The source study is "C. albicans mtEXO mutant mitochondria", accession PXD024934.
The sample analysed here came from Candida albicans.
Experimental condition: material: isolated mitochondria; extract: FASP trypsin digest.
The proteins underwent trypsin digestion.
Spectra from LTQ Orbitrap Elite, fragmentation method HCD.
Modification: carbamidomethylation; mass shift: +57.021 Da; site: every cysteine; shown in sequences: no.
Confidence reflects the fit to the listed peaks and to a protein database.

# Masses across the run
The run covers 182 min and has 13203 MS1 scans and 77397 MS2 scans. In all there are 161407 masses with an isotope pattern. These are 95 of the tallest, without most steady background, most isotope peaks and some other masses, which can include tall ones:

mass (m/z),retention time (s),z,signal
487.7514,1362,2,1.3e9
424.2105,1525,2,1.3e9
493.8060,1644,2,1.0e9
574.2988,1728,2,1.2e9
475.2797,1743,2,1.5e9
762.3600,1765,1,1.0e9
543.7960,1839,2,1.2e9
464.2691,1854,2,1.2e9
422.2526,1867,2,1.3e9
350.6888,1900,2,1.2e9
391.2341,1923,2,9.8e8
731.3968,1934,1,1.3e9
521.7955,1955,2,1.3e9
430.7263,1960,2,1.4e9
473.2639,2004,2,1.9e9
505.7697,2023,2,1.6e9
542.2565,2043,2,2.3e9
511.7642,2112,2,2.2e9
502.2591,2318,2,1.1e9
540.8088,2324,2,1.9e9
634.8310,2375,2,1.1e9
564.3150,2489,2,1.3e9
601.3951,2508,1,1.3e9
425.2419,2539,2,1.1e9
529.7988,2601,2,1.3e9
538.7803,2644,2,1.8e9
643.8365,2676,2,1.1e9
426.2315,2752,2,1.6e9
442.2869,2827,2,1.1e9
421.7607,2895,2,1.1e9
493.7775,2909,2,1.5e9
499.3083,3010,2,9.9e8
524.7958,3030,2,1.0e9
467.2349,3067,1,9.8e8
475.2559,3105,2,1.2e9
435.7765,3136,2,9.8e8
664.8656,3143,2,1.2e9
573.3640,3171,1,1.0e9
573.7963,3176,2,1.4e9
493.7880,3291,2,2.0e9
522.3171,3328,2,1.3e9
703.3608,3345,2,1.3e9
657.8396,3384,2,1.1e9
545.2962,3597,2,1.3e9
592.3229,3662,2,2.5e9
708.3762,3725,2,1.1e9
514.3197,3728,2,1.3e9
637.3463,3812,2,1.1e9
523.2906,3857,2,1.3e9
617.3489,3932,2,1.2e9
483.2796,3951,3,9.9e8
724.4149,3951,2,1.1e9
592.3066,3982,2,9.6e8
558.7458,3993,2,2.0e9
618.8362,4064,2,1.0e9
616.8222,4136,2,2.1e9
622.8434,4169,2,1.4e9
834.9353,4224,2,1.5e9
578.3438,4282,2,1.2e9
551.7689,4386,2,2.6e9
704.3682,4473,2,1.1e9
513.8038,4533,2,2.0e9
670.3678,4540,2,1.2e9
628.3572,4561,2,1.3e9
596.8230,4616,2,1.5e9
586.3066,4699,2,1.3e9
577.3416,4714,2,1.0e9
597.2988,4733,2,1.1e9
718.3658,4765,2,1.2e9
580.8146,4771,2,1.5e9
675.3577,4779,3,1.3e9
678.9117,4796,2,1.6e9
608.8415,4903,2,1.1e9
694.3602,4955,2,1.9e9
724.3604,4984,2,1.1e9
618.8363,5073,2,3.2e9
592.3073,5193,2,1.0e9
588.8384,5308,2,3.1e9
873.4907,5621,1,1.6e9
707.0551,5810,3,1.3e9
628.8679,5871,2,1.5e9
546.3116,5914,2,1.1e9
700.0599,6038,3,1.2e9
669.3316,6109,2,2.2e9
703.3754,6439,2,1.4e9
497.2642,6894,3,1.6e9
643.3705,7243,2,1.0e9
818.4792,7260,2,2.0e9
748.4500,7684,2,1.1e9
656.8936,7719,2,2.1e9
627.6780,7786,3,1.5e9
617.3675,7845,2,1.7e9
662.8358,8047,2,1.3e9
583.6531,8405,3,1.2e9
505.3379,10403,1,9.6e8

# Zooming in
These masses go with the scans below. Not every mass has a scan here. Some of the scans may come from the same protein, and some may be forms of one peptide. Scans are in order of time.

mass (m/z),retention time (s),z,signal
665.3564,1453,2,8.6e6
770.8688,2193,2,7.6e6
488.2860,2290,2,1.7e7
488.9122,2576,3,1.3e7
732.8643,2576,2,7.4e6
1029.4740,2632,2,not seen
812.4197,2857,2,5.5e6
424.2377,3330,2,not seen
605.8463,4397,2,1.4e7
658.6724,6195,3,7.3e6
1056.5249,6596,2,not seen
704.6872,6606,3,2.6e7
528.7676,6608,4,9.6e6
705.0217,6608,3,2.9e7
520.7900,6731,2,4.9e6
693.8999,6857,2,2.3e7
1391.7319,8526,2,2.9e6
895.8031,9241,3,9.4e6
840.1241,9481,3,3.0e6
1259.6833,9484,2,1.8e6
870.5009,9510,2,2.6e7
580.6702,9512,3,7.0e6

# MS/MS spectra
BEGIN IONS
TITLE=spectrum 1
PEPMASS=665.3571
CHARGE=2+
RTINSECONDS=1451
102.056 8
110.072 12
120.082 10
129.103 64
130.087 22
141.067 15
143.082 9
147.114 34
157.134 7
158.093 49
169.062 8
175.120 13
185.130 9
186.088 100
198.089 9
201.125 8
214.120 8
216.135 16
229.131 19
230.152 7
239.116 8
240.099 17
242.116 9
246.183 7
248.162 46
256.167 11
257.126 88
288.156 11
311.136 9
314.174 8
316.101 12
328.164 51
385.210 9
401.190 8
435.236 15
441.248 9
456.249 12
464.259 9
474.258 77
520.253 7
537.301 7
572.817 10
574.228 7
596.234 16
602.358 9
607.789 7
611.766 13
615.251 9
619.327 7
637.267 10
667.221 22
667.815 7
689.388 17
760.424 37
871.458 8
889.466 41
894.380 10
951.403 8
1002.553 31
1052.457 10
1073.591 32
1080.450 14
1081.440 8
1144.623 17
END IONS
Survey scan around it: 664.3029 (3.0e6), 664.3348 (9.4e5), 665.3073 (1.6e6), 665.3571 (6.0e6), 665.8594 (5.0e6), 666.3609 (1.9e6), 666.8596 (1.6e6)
Labelled peaks: E immonium 102.056 | y1-H2O 129.103 | y1-NH3 130.087 | AA internal 143.082 | y1 147.114 | AL-CO internal 157.134 | a2 158.093 | b2-NH3 169.062 | AL internal 185.130 | b2 186.088 | AAA internal 214.120 | SK internal 216.135 | a3 229.131 | y2-H2O 230.152 | b3-H2O 239.116 | b3-NH3 240.099 | y2 248.162 | AAL internal 256.167 | b3 257.126 | b4-NH3 311.136 | ALE internal 314.174 | b4 328.164 | AALE internal 385.210 | b5 441.248 | y4-H2O 456.249 | y4 474.258 | y10²⁺ 537.301 | y11²⁺ 572.817 | y5 602.358 | y6 689.388 | y7 760.424 | y8-H2O 871.458 | y8 889.466 | y9 1002.553 | y10 1073.591 | y11 1144.623
ID: NAAALEASKPETK (prob. 0.99)

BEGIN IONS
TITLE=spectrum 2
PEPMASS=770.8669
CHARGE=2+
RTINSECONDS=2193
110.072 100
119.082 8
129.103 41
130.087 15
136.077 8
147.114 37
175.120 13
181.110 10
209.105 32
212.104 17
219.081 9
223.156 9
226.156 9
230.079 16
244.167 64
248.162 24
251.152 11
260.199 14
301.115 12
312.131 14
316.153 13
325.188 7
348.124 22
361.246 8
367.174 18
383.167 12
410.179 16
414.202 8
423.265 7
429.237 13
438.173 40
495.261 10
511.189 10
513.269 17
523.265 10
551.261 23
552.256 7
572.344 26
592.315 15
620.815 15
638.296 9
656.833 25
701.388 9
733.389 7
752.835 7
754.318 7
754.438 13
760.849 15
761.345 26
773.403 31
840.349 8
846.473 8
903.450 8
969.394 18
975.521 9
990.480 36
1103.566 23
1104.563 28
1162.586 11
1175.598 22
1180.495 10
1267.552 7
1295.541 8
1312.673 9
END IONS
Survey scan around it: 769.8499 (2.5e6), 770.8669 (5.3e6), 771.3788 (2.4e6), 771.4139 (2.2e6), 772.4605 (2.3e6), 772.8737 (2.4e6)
Labelled peaks: H immonium 110.072 | y1-H2O 129.103 | y1-NH3 130.087 | y1 147.114 | b2 230.079 | y2 248.162 | b3 301.115 | PNL internal 325.188 | y3 361.246 | a4 410.179 | b4 438.173 | a5 523.265 | b5 551.261 | y5 572.344 | y11²⁺ 620.815 | b6 638.296 | y6 701.388 | b8 840.349 | y8 903.450 | b9 969.394 | y9 990.480 | y10 1103.566 | y10 M+1 1104.563 | b11 1180.495
ID: NDAHLSSDEPNLTK (prob. 0.99)

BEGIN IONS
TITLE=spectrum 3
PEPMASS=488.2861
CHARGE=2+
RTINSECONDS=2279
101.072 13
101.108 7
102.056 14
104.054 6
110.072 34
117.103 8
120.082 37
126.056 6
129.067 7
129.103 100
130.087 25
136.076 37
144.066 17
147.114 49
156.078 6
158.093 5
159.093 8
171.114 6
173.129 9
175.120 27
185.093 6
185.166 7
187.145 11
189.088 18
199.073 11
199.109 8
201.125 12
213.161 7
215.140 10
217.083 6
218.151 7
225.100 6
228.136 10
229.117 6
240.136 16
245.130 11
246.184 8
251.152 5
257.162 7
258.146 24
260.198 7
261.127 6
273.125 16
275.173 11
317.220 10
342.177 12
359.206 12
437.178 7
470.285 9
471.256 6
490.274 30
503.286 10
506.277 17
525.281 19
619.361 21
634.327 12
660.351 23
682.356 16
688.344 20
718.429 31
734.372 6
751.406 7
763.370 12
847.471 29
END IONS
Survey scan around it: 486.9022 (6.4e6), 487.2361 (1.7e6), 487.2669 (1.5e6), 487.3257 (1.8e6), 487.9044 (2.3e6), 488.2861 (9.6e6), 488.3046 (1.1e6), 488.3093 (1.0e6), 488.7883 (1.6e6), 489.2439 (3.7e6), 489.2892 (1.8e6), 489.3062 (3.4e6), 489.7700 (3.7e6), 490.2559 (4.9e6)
Labelled peaks: a1 101.108 | E immonium 102.056 | F immonium 120.082 | y1-NH3 158.093 | y1 175.120 | b2-H2O 240.136 | y4-NH3²⁺ 245.130 | b2 258.146 | y3-NH3 342.177 | y3 359.206 | y4 506.277 | y5 619.361 | y6 718.429 | y7 847.471
ID: KEVLFPSR (prob. 0.99)

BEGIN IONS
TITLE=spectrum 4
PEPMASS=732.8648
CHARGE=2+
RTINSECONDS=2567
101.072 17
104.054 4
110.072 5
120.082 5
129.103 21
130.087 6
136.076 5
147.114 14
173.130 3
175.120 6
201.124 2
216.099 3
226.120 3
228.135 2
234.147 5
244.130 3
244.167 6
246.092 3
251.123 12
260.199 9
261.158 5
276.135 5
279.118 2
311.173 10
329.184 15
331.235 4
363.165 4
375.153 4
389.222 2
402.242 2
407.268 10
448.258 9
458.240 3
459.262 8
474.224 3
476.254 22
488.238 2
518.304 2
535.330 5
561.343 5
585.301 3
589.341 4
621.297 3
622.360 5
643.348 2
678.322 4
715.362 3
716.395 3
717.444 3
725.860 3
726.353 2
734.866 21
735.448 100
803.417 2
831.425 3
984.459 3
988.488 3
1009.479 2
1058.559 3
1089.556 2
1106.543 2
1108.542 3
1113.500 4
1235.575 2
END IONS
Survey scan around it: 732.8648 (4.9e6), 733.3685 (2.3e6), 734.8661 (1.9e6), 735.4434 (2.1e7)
Labelled peaks: Q immonium 101.072 | M immonium 104.054 | F immonium 120.082 | y1-H2O 129.103 | y1-NH3 130.087 | y1 147.114 | y2-NH3 244.130 | a2 251.123 | y2 261.158 | b2 279.118 | y4 459.262 | y10-NH3²⁺ 585.301 | y6 716.395 | y7 831.425 | y9 1058.559
ID: MFQNLDKEPTNK (prob. 0.99)

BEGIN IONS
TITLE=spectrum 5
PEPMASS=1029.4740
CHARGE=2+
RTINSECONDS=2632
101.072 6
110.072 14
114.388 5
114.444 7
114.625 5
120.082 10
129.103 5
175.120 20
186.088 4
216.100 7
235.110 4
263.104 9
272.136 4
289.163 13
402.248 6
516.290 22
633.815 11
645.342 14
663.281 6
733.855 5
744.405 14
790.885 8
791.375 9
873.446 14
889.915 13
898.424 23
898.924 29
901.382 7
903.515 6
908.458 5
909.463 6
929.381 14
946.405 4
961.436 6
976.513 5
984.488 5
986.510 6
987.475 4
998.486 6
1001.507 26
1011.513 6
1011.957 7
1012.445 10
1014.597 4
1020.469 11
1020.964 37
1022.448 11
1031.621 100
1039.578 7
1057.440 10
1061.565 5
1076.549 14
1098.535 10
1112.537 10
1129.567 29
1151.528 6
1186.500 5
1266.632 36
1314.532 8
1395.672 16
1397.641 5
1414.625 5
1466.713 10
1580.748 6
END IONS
Labelled peaks: Q immonium 101.072 | H immonium 110.072 | F immonium 120.082 | y1 175.120 | NA internal 186.088 | SQ internal 216.100 | a2 235.110 | b2 263.104 | y2-NH3 272.136 | y2 289.163 | y3 402.248 | y4 516.290 | y10²⁺ 633.815 | y5 645.342 | b6 663.281 | y12²⁺ 733.855 | y6 744.405 | y13²⁺ 790.885 | y7 873.446 | y15-NH3²⁺ 889.915 | y15²⁺ 898.424 | y15²⁺ M+1 898.924 | a8 901.382 | b8 929.381 | y8-NH3 984.488 | y8 1001.507 | p-H2O²⁺ 1020.469 | p-NH3²⁺ 1020.964 | b9 1057.440 | y9-NH3 1112.537 | y9 1129.567 | y10 1266.632 | b11 1314.532 | y11 1395.672 | y12 1466.713 | y13 1580.748
ID: FDSQNAEHQQEVENLNR (prob. 0.99)

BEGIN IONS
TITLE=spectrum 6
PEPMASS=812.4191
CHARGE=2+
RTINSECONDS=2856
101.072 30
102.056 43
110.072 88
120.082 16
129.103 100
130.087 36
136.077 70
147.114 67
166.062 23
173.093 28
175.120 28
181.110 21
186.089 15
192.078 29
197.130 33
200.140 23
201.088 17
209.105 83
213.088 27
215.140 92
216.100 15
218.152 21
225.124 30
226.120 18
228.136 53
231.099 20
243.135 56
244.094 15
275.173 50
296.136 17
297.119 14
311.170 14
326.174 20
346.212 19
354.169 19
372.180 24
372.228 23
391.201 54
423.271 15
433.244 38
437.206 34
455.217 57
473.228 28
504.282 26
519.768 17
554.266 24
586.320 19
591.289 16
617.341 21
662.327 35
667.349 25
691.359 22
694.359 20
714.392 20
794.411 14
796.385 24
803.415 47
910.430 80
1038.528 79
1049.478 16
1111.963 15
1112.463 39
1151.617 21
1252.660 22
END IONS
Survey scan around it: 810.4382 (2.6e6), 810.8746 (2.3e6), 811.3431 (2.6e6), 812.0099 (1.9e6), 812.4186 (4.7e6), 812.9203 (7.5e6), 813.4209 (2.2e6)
Labelled peaks: a1 102.056 | y1-H2O 129.103 | y1-NH3 130.087 | Y immonium 136.077 | y1 147.114 | y2-H2O 200.140 | ET-H2O internal 213.088 | a2 215.140 | SAG internal 216.100 | y2 218.152 | b2-H2O 225.124 | ET internal 231.099 | b2 243.135 | NE internal 244.094 | y3 275.173 | y4 346.212 | b3-H2O 354.169 | b3 372.180 | y5 433.244 | b4-H2O 455.217 | b4 473.228 | y6 504.282 | y10²⁺ 519.768 | b5 586.320 | y7 667.349 | y13²⁺ 691.359 | y8 796.385 | p-H2O²⁺ 803.415 | y9 910.430 | y10 1038.528 | y11 1151.617 | y12 1252.660
ID: ELETIKNEYASAGAK (prob. 0.99)

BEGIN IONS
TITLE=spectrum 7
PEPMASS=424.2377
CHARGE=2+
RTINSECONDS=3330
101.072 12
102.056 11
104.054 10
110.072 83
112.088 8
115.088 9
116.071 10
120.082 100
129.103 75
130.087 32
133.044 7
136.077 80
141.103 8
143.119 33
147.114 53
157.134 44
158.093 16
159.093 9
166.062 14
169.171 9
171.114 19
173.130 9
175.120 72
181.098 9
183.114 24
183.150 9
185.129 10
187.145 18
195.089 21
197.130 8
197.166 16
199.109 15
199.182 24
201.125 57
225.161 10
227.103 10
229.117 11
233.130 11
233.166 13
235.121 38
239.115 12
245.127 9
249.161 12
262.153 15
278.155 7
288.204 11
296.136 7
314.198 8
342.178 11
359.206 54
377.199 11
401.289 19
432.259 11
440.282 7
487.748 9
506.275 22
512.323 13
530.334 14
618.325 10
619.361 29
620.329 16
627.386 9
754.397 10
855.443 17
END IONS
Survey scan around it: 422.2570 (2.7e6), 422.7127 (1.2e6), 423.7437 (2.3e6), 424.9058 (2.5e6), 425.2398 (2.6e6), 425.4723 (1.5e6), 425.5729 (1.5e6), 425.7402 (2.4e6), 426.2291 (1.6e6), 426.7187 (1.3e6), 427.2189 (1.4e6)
Relative to scan 3, the neutral mass is about 128.10 Da lighter. Recurring here: scan 3's y1, y3, y4 and y5.
Labelled peaks: a1 102.056 | R-NH3 immonium 112.088 | F immonium 120.082 | y1-NH3 158.093 | y1 175.120 | a2 201.125 | b2 229.117 | y2-NH3 245.127 | y2 262.153 | y3-NH3 342.178 | y3 359.206 | y4 506.275 | y5 619.361
ID: EVLFPSR (prob. 0.85)

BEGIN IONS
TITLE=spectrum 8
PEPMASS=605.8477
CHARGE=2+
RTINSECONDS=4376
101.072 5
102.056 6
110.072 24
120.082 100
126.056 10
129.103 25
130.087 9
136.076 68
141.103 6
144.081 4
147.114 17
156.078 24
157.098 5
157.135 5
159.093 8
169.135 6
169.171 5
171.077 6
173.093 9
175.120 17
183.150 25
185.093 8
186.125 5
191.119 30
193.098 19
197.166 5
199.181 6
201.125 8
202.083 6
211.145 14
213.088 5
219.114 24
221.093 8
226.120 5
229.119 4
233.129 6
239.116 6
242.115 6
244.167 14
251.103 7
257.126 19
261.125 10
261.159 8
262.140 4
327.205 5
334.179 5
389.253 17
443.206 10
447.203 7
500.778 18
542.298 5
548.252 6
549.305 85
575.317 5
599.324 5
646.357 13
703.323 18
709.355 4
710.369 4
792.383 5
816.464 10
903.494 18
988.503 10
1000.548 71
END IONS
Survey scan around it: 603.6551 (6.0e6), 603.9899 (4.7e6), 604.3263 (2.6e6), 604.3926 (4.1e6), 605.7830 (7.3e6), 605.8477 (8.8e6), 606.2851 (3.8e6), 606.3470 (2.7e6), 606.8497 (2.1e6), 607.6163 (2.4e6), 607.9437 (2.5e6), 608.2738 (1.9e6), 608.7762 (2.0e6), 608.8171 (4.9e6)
Labelled peaks: y1 175.120 | a2 183.150 | b2 211.145 | PSG internal 242.115 | y3 389.253 | y10²⁺ 500.778 | y11²⁺ 549.305 | y5 575.317 | y6 646.357 | y8 816.464 | y9 903.494 | y10 1000.548
ID: IPPSGIAADLTR (prob. 0.99)

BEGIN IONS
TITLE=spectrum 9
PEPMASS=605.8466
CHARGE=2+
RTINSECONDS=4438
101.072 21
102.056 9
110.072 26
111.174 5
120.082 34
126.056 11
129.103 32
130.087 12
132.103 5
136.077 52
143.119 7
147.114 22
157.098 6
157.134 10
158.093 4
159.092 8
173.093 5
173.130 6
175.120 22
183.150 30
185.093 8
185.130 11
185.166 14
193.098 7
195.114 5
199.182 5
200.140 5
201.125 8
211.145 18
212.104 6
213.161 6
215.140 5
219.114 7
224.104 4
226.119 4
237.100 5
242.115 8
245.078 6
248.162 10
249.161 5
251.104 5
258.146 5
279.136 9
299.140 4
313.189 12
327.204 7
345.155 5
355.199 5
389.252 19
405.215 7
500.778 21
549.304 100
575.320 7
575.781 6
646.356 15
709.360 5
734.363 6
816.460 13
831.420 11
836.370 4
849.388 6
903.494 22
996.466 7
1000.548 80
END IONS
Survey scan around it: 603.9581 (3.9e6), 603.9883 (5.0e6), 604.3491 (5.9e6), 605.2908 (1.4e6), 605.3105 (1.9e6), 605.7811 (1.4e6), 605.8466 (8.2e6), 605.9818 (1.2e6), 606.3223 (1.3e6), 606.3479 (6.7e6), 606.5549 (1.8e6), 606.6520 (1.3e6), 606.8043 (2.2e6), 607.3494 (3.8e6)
The same precursor as scan 8. The peaks in common include that scan's y3, y5, y6, y8, y9, y10, y10²⁺ and y11²⁺.
Labelled peaks: PS-CO internal 157.098 | IA-CO internal 157.134 | y1-NH3 158.093 | y1 175.120 | a2 183.150 | PS internal 185.093 | IA internal 185.130 | PP internal 195.114 | b2 211.145 | LT internal 215.140 | PSG-H2O internal 224.104 | PSG internal 242.115 | SGI internal 258.146 | GIAA internal 313.189 | PSGI internal 355.199 | y3 389.252 | y10²⁺ 500.778 | y11²⁺ 549.304 | y5 575.320 | y6 646.356 | y8 816.460 | y9 903.494 | y10 1000.548
ID: IPPSGIAADLTR (prob. 0.99)

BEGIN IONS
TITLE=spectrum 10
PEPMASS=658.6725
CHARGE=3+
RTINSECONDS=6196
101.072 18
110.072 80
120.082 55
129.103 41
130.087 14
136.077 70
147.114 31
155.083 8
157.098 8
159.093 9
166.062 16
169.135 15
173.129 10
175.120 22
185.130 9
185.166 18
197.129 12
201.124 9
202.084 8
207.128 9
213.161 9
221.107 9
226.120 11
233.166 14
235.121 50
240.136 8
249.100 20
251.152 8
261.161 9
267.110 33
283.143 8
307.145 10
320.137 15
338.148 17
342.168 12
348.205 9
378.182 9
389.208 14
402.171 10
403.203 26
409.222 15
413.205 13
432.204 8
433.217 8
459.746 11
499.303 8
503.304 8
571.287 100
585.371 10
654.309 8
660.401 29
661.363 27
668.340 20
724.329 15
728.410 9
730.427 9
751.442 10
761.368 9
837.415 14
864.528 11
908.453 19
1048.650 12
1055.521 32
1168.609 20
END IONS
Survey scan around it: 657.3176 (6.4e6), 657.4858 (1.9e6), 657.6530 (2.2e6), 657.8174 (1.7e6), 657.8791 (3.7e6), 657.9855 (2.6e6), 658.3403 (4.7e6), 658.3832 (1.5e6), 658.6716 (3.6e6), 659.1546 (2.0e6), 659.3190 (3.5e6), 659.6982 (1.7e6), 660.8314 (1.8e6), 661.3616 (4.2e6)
Labelled peaks: H immonium 110.072 | F immonium 120.082 | Y immonium 136.077 | y1 175.120 | AI internal 185.130 | LF-CO internal 233.166 | PH internal 235.121 | HL internal 251.152 | LF internal 261.161 | PHL internal 348.205 | b7²⁺ 403.203 | y3 409.222 | b8²⁺ 459.746 | b5 571.287 | b6 668.340 | y6 724.329 | y7 837.415 | y8 908.453 | y9 1055.521 | y10 1168.609
ID: RGELDPHLFAIAEDAYR at M+1 (prob. 0.99)

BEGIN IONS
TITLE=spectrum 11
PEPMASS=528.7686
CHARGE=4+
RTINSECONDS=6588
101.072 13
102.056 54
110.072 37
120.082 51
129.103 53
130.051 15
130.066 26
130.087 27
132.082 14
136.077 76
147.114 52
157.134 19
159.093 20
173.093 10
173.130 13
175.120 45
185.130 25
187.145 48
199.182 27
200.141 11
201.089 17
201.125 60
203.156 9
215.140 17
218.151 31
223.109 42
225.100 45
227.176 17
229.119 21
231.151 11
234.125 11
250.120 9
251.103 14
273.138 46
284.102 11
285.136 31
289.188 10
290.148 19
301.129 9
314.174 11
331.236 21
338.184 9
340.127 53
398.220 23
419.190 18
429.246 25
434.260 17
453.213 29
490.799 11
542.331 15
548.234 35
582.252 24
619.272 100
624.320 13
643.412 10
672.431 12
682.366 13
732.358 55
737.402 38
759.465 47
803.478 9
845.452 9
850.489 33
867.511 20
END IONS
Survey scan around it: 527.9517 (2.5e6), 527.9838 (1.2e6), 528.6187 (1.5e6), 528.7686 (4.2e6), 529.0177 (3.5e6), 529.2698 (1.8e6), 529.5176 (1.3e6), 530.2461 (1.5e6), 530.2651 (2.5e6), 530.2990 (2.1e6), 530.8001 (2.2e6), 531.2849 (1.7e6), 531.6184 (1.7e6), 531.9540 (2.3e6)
Labelled peaks: Q immonium 101.072 | E immonium 102.056 | H immonium 110.072 | y1-H2O 129.103 | y1-NH3 130.087 | Y immonium 136.077 | y1 147.114 | y2-H2O 200.141 | y2-NH3 201.125 | y2 218.151 | b2 225.100 | y3 289.188 | LSH internal 338.184 | b3 340.127 | y8²⁺ 434.260 | b4 453.213 | y9²⁺ 490.799 | b5 582.252 | y6 643.412 | y8-NH3 850.489 | y8 867.511
ID: SHDIEEGSNYLSHLLQAAK (prob. 0.99)
Likely also present: FHLEPLLIAEEDR, 3+, precursor 527.95. Ions: y1 175.120 | b2 285.136 | y2 290.148 | b3 398.220 | y3 419.190 | y4 548.234 | y5 619.272 | b5 624.320 | y6 732.358 | b6 737.402

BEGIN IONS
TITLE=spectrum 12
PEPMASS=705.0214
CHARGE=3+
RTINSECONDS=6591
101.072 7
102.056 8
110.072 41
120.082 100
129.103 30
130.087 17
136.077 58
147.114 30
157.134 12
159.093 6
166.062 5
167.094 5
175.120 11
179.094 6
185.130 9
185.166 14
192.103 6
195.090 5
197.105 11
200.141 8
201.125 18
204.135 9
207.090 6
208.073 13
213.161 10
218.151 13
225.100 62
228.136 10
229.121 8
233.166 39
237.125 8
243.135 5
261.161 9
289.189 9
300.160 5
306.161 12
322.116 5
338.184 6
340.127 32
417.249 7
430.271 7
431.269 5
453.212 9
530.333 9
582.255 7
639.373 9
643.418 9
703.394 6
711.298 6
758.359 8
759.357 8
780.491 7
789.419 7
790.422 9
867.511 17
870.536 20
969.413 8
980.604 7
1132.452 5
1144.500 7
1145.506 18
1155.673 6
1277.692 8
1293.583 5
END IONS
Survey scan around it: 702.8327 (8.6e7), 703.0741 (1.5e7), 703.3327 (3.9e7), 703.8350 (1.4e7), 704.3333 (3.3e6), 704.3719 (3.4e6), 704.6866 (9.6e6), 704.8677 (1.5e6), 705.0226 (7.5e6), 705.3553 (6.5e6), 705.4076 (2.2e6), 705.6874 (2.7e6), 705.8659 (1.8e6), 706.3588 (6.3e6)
Labelled peaks: Q immonium 101.072 | E immonium 102.056 | H immonium 110.072 | y1-H2O 129.103 | y1-NH3 130.087 | Y immonium 136.077 | y1 147.114 | a2 197.105 | y2-H2O 200.141 | y2-NH3 201.125 | b2-H2O 207.090 | y2 218.151 | b2 225.100 | DI internal 229.121 | IE internal 243.135 | y3 289.189 | b3-H2O 322.116 | LSH internal 338.184 | b3 340.127 | y4 417.249 | b4 453.212 | y5 530.333 | b5 582.255 | y6 643.418 | b6 711.298 | y8 867.511 | y9 980.604 | b10 1132.452
ID: SHDIEEGSNYLSHLLQAAK at M+1 (prob. 0.99)

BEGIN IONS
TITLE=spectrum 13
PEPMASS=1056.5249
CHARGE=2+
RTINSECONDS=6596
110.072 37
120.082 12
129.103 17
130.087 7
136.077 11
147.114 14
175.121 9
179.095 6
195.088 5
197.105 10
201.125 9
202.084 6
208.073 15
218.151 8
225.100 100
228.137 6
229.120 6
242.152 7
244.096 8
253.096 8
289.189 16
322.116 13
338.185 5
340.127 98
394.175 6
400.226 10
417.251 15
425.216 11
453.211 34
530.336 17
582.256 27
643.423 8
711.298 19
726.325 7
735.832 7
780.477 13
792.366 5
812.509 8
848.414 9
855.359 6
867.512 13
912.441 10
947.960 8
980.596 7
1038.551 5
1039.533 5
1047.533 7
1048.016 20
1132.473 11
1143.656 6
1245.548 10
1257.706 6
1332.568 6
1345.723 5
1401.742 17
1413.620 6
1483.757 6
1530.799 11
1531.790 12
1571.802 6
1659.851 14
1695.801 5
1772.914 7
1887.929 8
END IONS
The same neutral mass as scan 11, in a different charge state and at about the same time. Recurring here: that scan's b3, b4, b5, y1, y2, y3, y6 and y8.
Labelled peaks: H immonium 110.072 | y1-H2O 129.103 | y1-NH3 130.087 | Y immonium 136.077 | y1 147.114 | a2 197.105 | y2-NH3 201.125 | SN internal 202.084 | y2 218.151 | b2 225.100 | DI internal 229.120 | LQ internal 242.152 | HD internal 253.096 | y3 289.189 | b3-H2O 322.116 | LSH internal 338.185 | b3 340.127 | y4-NH3 400.226 | y4 417.251 | a4 425.216 | b4 453.211 | y5 530.336 | b5 582.256 | y6 643.423 | b6 711.298 | b13-H2O²⁺ 726.325 | y7 780.477 | b15²⁺ 848.414 | b8 855.359 | y8 867.512 | b16²⁺ 912.441 | b17²⁺ 947.960 | y9 980.596 | p-H2O²⁺ 1047.533 | p-NH3²⁺ 1048.016 | b10 1132.473 | y10 1143.656 | b11 1245.548 | y11 1257.706 | b12 1332.568 | y13 1401.742 | y14 1530.799 | y14 M+1 1531.790 | y15 1659.851 | b15 1695.801 | y16 1772.914 | y17 1887.929
ID: SHDIEEGSNYLSHLLQAAK (prob. 0.99)

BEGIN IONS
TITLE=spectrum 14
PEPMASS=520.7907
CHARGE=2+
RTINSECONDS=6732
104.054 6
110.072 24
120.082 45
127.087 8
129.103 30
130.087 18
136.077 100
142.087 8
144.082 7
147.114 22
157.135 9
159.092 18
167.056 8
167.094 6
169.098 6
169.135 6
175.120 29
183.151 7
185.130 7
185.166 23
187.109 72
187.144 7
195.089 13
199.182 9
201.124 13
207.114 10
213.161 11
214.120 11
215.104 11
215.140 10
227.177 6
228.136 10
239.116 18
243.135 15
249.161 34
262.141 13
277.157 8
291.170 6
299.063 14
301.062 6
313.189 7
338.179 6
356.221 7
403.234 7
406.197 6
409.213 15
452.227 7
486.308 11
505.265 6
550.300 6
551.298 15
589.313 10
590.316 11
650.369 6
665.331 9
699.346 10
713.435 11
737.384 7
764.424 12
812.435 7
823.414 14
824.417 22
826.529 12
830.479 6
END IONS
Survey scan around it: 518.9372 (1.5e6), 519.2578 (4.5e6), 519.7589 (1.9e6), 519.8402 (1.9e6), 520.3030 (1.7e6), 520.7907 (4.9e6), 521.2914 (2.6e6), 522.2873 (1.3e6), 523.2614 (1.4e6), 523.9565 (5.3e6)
Labelled peaks: F immonium 120.082 | y1-H2O 129.103 | y1-NH3 130.087 | Y immonium 136.077 | y1 147.114 | a2 249.161 | y2 262.141 | b2 277.157 | LEI internal 356.221 | b3 406.197 | y3 409.213 | y4-NH3 505.265 | y6 764.424
ID: YLEILFDK (prob. 0.99)

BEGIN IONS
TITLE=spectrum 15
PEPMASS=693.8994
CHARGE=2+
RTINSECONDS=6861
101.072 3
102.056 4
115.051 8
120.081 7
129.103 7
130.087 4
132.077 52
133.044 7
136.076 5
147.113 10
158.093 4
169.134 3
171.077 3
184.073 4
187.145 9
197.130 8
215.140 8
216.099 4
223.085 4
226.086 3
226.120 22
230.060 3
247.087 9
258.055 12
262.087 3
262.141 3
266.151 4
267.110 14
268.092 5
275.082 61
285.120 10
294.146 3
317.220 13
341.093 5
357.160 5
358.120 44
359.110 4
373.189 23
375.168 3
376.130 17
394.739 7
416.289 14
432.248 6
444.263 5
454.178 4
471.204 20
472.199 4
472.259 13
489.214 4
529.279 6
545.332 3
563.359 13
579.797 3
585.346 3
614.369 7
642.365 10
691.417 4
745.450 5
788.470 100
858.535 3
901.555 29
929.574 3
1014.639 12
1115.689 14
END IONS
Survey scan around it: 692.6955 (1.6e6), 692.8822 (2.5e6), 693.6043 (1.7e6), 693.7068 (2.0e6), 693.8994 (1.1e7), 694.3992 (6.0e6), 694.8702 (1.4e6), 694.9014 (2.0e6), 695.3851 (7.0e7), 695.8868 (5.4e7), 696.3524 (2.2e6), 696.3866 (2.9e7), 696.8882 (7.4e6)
Labelled peaks: E immonium 102.056 | y1-H2O 129.103 | y1-NH3 130.087 | y1 147.113 | a2 187.145 | b2-H2O 197.130 | b2 215.140 | y2 262.141 | y4 432.248 | y5 545.332 | y7 745.450 | y8 858.535 | y9 929.574
ID: ITNEALSLIGIDK (prob. 0.90)

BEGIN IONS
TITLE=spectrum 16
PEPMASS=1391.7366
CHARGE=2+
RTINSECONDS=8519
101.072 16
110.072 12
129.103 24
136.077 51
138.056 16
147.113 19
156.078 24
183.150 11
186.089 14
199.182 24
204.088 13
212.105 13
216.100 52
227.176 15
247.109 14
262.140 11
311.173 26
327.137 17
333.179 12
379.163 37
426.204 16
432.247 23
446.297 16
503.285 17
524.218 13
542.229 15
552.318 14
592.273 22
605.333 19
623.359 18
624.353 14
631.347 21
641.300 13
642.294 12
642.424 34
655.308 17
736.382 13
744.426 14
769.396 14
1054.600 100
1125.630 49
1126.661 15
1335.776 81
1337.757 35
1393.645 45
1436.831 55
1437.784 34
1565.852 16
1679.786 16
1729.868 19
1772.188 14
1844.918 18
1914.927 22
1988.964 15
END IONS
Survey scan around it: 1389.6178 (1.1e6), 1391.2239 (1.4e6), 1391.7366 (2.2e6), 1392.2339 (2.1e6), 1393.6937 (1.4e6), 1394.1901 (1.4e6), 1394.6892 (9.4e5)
Labelled peaks: Q immonium 101.072 | y1-H2O 129.103 | Y immonium 136.077 | y1 147.113 | a2 199.182 | PN internal 212.105 | SQ internal 216.100 | b2 227.176 | y2 262.140 | PNV internal 311.173 | YY internal 327.137 | y3 333.179 | SQY internal 379.163 | YYV internal 426.204 | y4 432.247 | y5 503.285 | SQYY internal 542.229 | PNVLQ internal 552.318 | b5 605.333 | y6 631.347 | y7 744.426 | y10 1054.600 | y11 1125.630 | y13 1335.776 | y14 1436.831 | y15 1565.852
ID: LISQYYVADYETPIAPNVLQAVADK at M+1 (prob. 0.99)

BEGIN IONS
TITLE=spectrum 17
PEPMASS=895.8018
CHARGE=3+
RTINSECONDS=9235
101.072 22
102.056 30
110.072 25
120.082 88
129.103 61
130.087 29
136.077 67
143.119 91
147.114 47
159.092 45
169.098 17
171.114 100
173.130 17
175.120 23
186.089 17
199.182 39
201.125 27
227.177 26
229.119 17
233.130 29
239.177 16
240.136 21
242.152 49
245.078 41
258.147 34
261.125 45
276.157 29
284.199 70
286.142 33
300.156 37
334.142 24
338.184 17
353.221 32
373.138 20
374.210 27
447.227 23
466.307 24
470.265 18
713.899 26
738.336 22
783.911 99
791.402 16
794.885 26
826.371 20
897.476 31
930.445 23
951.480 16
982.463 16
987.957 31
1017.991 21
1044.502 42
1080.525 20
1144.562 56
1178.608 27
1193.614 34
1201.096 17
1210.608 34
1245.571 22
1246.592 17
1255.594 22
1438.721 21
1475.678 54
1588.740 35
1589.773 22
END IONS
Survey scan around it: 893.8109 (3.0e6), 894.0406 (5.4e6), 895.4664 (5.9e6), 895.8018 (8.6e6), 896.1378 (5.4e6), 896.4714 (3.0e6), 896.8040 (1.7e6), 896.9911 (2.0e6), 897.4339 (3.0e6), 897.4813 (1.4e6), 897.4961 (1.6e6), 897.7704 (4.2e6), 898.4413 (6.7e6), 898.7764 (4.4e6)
Labelled peaks: E immonium 102.056 | y1-H2O 129.103 | y1-NH3 130.087 | a2 143.119 | y1 147.114 | W immonium 159.092 | b2 171.114 | y2-H2O 258.147 | y2 276.157 | b3 284.199 | b5-H2O 466.307 | y6 791.402 | y16²⁺ 930.445 | y17²⁺ 987.957 | y18²⁺ 1044.502 | y20²⁺ 1144.562 | y21²⁺ 1201.096 | y11 1245.571
ID: LGILSLLDEESRLPAGNDESWIEK at M+1 (prob. 0.90)

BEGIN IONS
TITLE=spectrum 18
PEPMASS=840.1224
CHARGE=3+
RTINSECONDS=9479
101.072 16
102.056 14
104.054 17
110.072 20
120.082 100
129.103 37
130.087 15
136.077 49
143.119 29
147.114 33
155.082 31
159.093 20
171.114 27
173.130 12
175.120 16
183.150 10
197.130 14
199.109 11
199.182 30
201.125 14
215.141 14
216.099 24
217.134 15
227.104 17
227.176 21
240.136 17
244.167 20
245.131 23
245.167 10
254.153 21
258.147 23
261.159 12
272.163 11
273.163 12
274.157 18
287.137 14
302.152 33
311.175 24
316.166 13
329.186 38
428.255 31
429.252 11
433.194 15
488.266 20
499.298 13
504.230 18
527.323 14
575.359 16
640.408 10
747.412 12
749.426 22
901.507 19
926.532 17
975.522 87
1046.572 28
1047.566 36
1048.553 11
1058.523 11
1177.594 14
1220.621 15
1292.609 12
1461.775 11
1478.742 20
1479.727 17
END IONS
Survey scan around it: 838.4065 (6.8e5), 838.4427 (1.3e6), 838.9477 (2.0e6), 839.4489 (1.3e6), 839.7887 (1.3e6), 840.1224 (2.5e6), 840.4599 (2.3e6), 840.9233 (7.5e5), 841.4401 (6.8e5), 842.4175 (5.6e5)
Labelled peaks: Q immonium 101.072 | E immonium 102.056 | M immonium 104.054 | F immonium 120.082 | y1-H2O 129.103 | y1-NH3 130.087 | a2 143.119 | y1 147.114 | PG internal 155.082 | b2 171.114 | PE-CO internal 199.109 | y2-NH3 201.125 | SQ internal 216.099 | PF-CO internal 217.134 | PE internal 227.104 | b3-H2O 240.136 | PF internal 245.131 | b3 258.147 | SQA internal 287.137 | PGF internal 302.152 | b4-H2O 311.175 | b4 329.186 | b5 428.255 | PFLA internal 429.252 | PGFM internal 433.194 | y9²⁺ 488.266 | PGFMA internal 504.230 | b6 527.323 | y5 575.359 | b7 640.408 | y7 749.426 | b10 926.532 | y9 975.522 | y10 1046.572 | y10 M+1 1047.566 | y11 1177.594 | y14 1478.742
ID: AVSAVVLSQALPGFMAPESSPFLAK at M+1 (prob. 0.99)

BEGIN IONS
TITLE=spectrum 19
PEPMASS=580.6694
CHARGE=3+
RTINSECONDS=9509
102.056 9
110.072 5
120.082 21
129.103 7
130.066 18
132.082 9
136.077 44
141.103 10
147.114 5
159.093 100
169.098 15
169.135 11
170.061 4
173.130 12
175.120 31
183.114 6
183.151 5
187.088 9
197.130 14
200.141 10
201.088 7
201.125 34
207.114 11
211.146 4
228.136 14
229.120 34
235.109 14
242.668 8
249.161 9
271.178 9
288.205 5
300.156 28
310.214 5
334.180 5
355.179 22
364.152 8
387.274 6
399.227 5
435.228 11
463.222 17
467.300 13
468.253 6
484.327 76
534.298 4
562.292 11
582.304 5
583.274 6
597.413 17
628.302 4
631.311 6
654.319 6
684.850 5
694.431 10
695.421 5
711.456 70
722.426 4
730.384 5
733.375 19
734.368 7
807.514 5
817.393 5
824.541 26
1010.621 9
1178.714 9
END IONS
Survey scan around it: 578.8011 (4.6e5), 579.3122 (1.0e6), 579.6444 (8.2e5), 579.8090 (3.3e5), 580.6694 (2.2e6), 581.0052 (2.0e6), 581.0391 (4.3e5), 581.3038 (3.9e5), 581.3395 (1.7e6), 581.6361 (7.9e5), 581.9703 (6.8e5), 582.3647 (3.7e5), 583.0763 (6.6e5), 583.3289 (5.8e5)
Labelled peaks: E immonium 102.056 | Y immonium 136.077 | PA-CO internal 141.103 | W immonium 159.093 | PA internal 169.098 | VP-CO internal 169.135 | y1 175.120 | LP-CO internal 183.151 | VP internal 197.130 | LN-CO internal 200.141 | EA internal 201.088 | a2 201.125 | AY-CO internal 207.114 | LP internal 211.146 | LN internal 228.136 | b2 229.120 | AY internal 235.109 | y4²⁺ 242.668 | y2-NH3 271.178 | y2 288.205 | b3 300.156 | LPV internal 310.214 | AYV internal 334.180 | PAW internal 355.179 | EAY internal 364.152 | y3 387.274 | a4 435.228 | b4 463.222 | y4-NH3 467.300 | y4 484.327 | a5 534.298 | b5 562.292 | PAWLN internal 582.304 | y5 597.413 | y6-NH3 694.431 | y6 711.456 | b7 730.384 | y7-NH3 807.514 | y7 824.541 | y8 1010.621 | y10 1178.714
ID: VEAYVPAWLNLPVIR (prob. 0.99)

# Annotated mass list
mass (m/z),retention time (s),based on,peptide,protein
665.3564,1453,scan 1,NAAALEASKPETK,MYO2
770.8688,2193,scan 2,NDAHLSSDEPNLTK,MYO2
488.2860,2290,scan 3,KEVLFPSR,MYO2
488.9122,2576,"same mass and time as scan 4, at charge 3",MFQNLDKEPTNK,MYO2
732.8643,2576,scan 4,MFQNLDKEPTNK,MYO2
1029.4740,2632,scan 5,FDSQNAEHQQEVENLNR,MYO2
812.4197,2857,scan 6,ELETIKNEYASAGAK,MYO2
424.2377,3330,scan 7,EVLFPSR,MYO2
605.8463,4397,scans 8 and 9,IPPSGIAADLTR,MYO2
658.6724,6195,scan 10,RGELDPHLFAIAEDAYR at M+1,MYO2
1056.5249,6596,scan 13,SHDIEEGSNYLSHLLQAAK,MYO2
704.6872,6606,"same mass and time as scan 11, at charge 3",SHDIEEGSNYLSHLLQAAK,MYO2
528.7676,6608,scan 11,SHDIEEGSNYLSHLLQAAK,MYO2
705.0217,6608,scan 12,SHDIEEGSNYLSHLLQAAK at M+1,MYO2
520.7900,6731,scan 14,YLEILFDK,MYO2
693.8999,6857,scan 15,ITNEALSLIGIDK,MYO2
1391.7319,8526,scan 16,LISQYYVADYETPIAPNVLQAVADK at M+1,MYO2
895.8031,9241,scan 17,LGILSLLDEESRLPAGNDESWIEK at M+1,MYO2
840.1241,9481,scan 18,AVSAVVLSQALPGFMAPESSPFLAK at M+1,MYO2
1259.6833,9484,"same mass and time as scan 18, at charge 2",AVSAVVLSQALPGFMAPESSPFLAK at M+1,MYO2
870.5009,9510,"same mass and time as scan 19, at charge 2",VEAYVPAWLNLPVIR,MYO2
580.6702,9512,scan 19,VEAYVPAWLNLPVIR,MYO2

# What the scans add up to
- Scans 1, 2, 3, 4, 5, 6, 7, 8, 9, 10, 11, 12, 13, 14, 15, 16, 17, 18 and 19: 16 peptides of Myosin 2 (MYO2, Q5AKW2). These scans cover residues 136-152, 239-246, 323-335, 361-374, 521-556, 618-630, 995-1026, 1168-1187, 1305-1329, 1410-1428, 1458-1482 and 1519-1533 of its 1561 residues.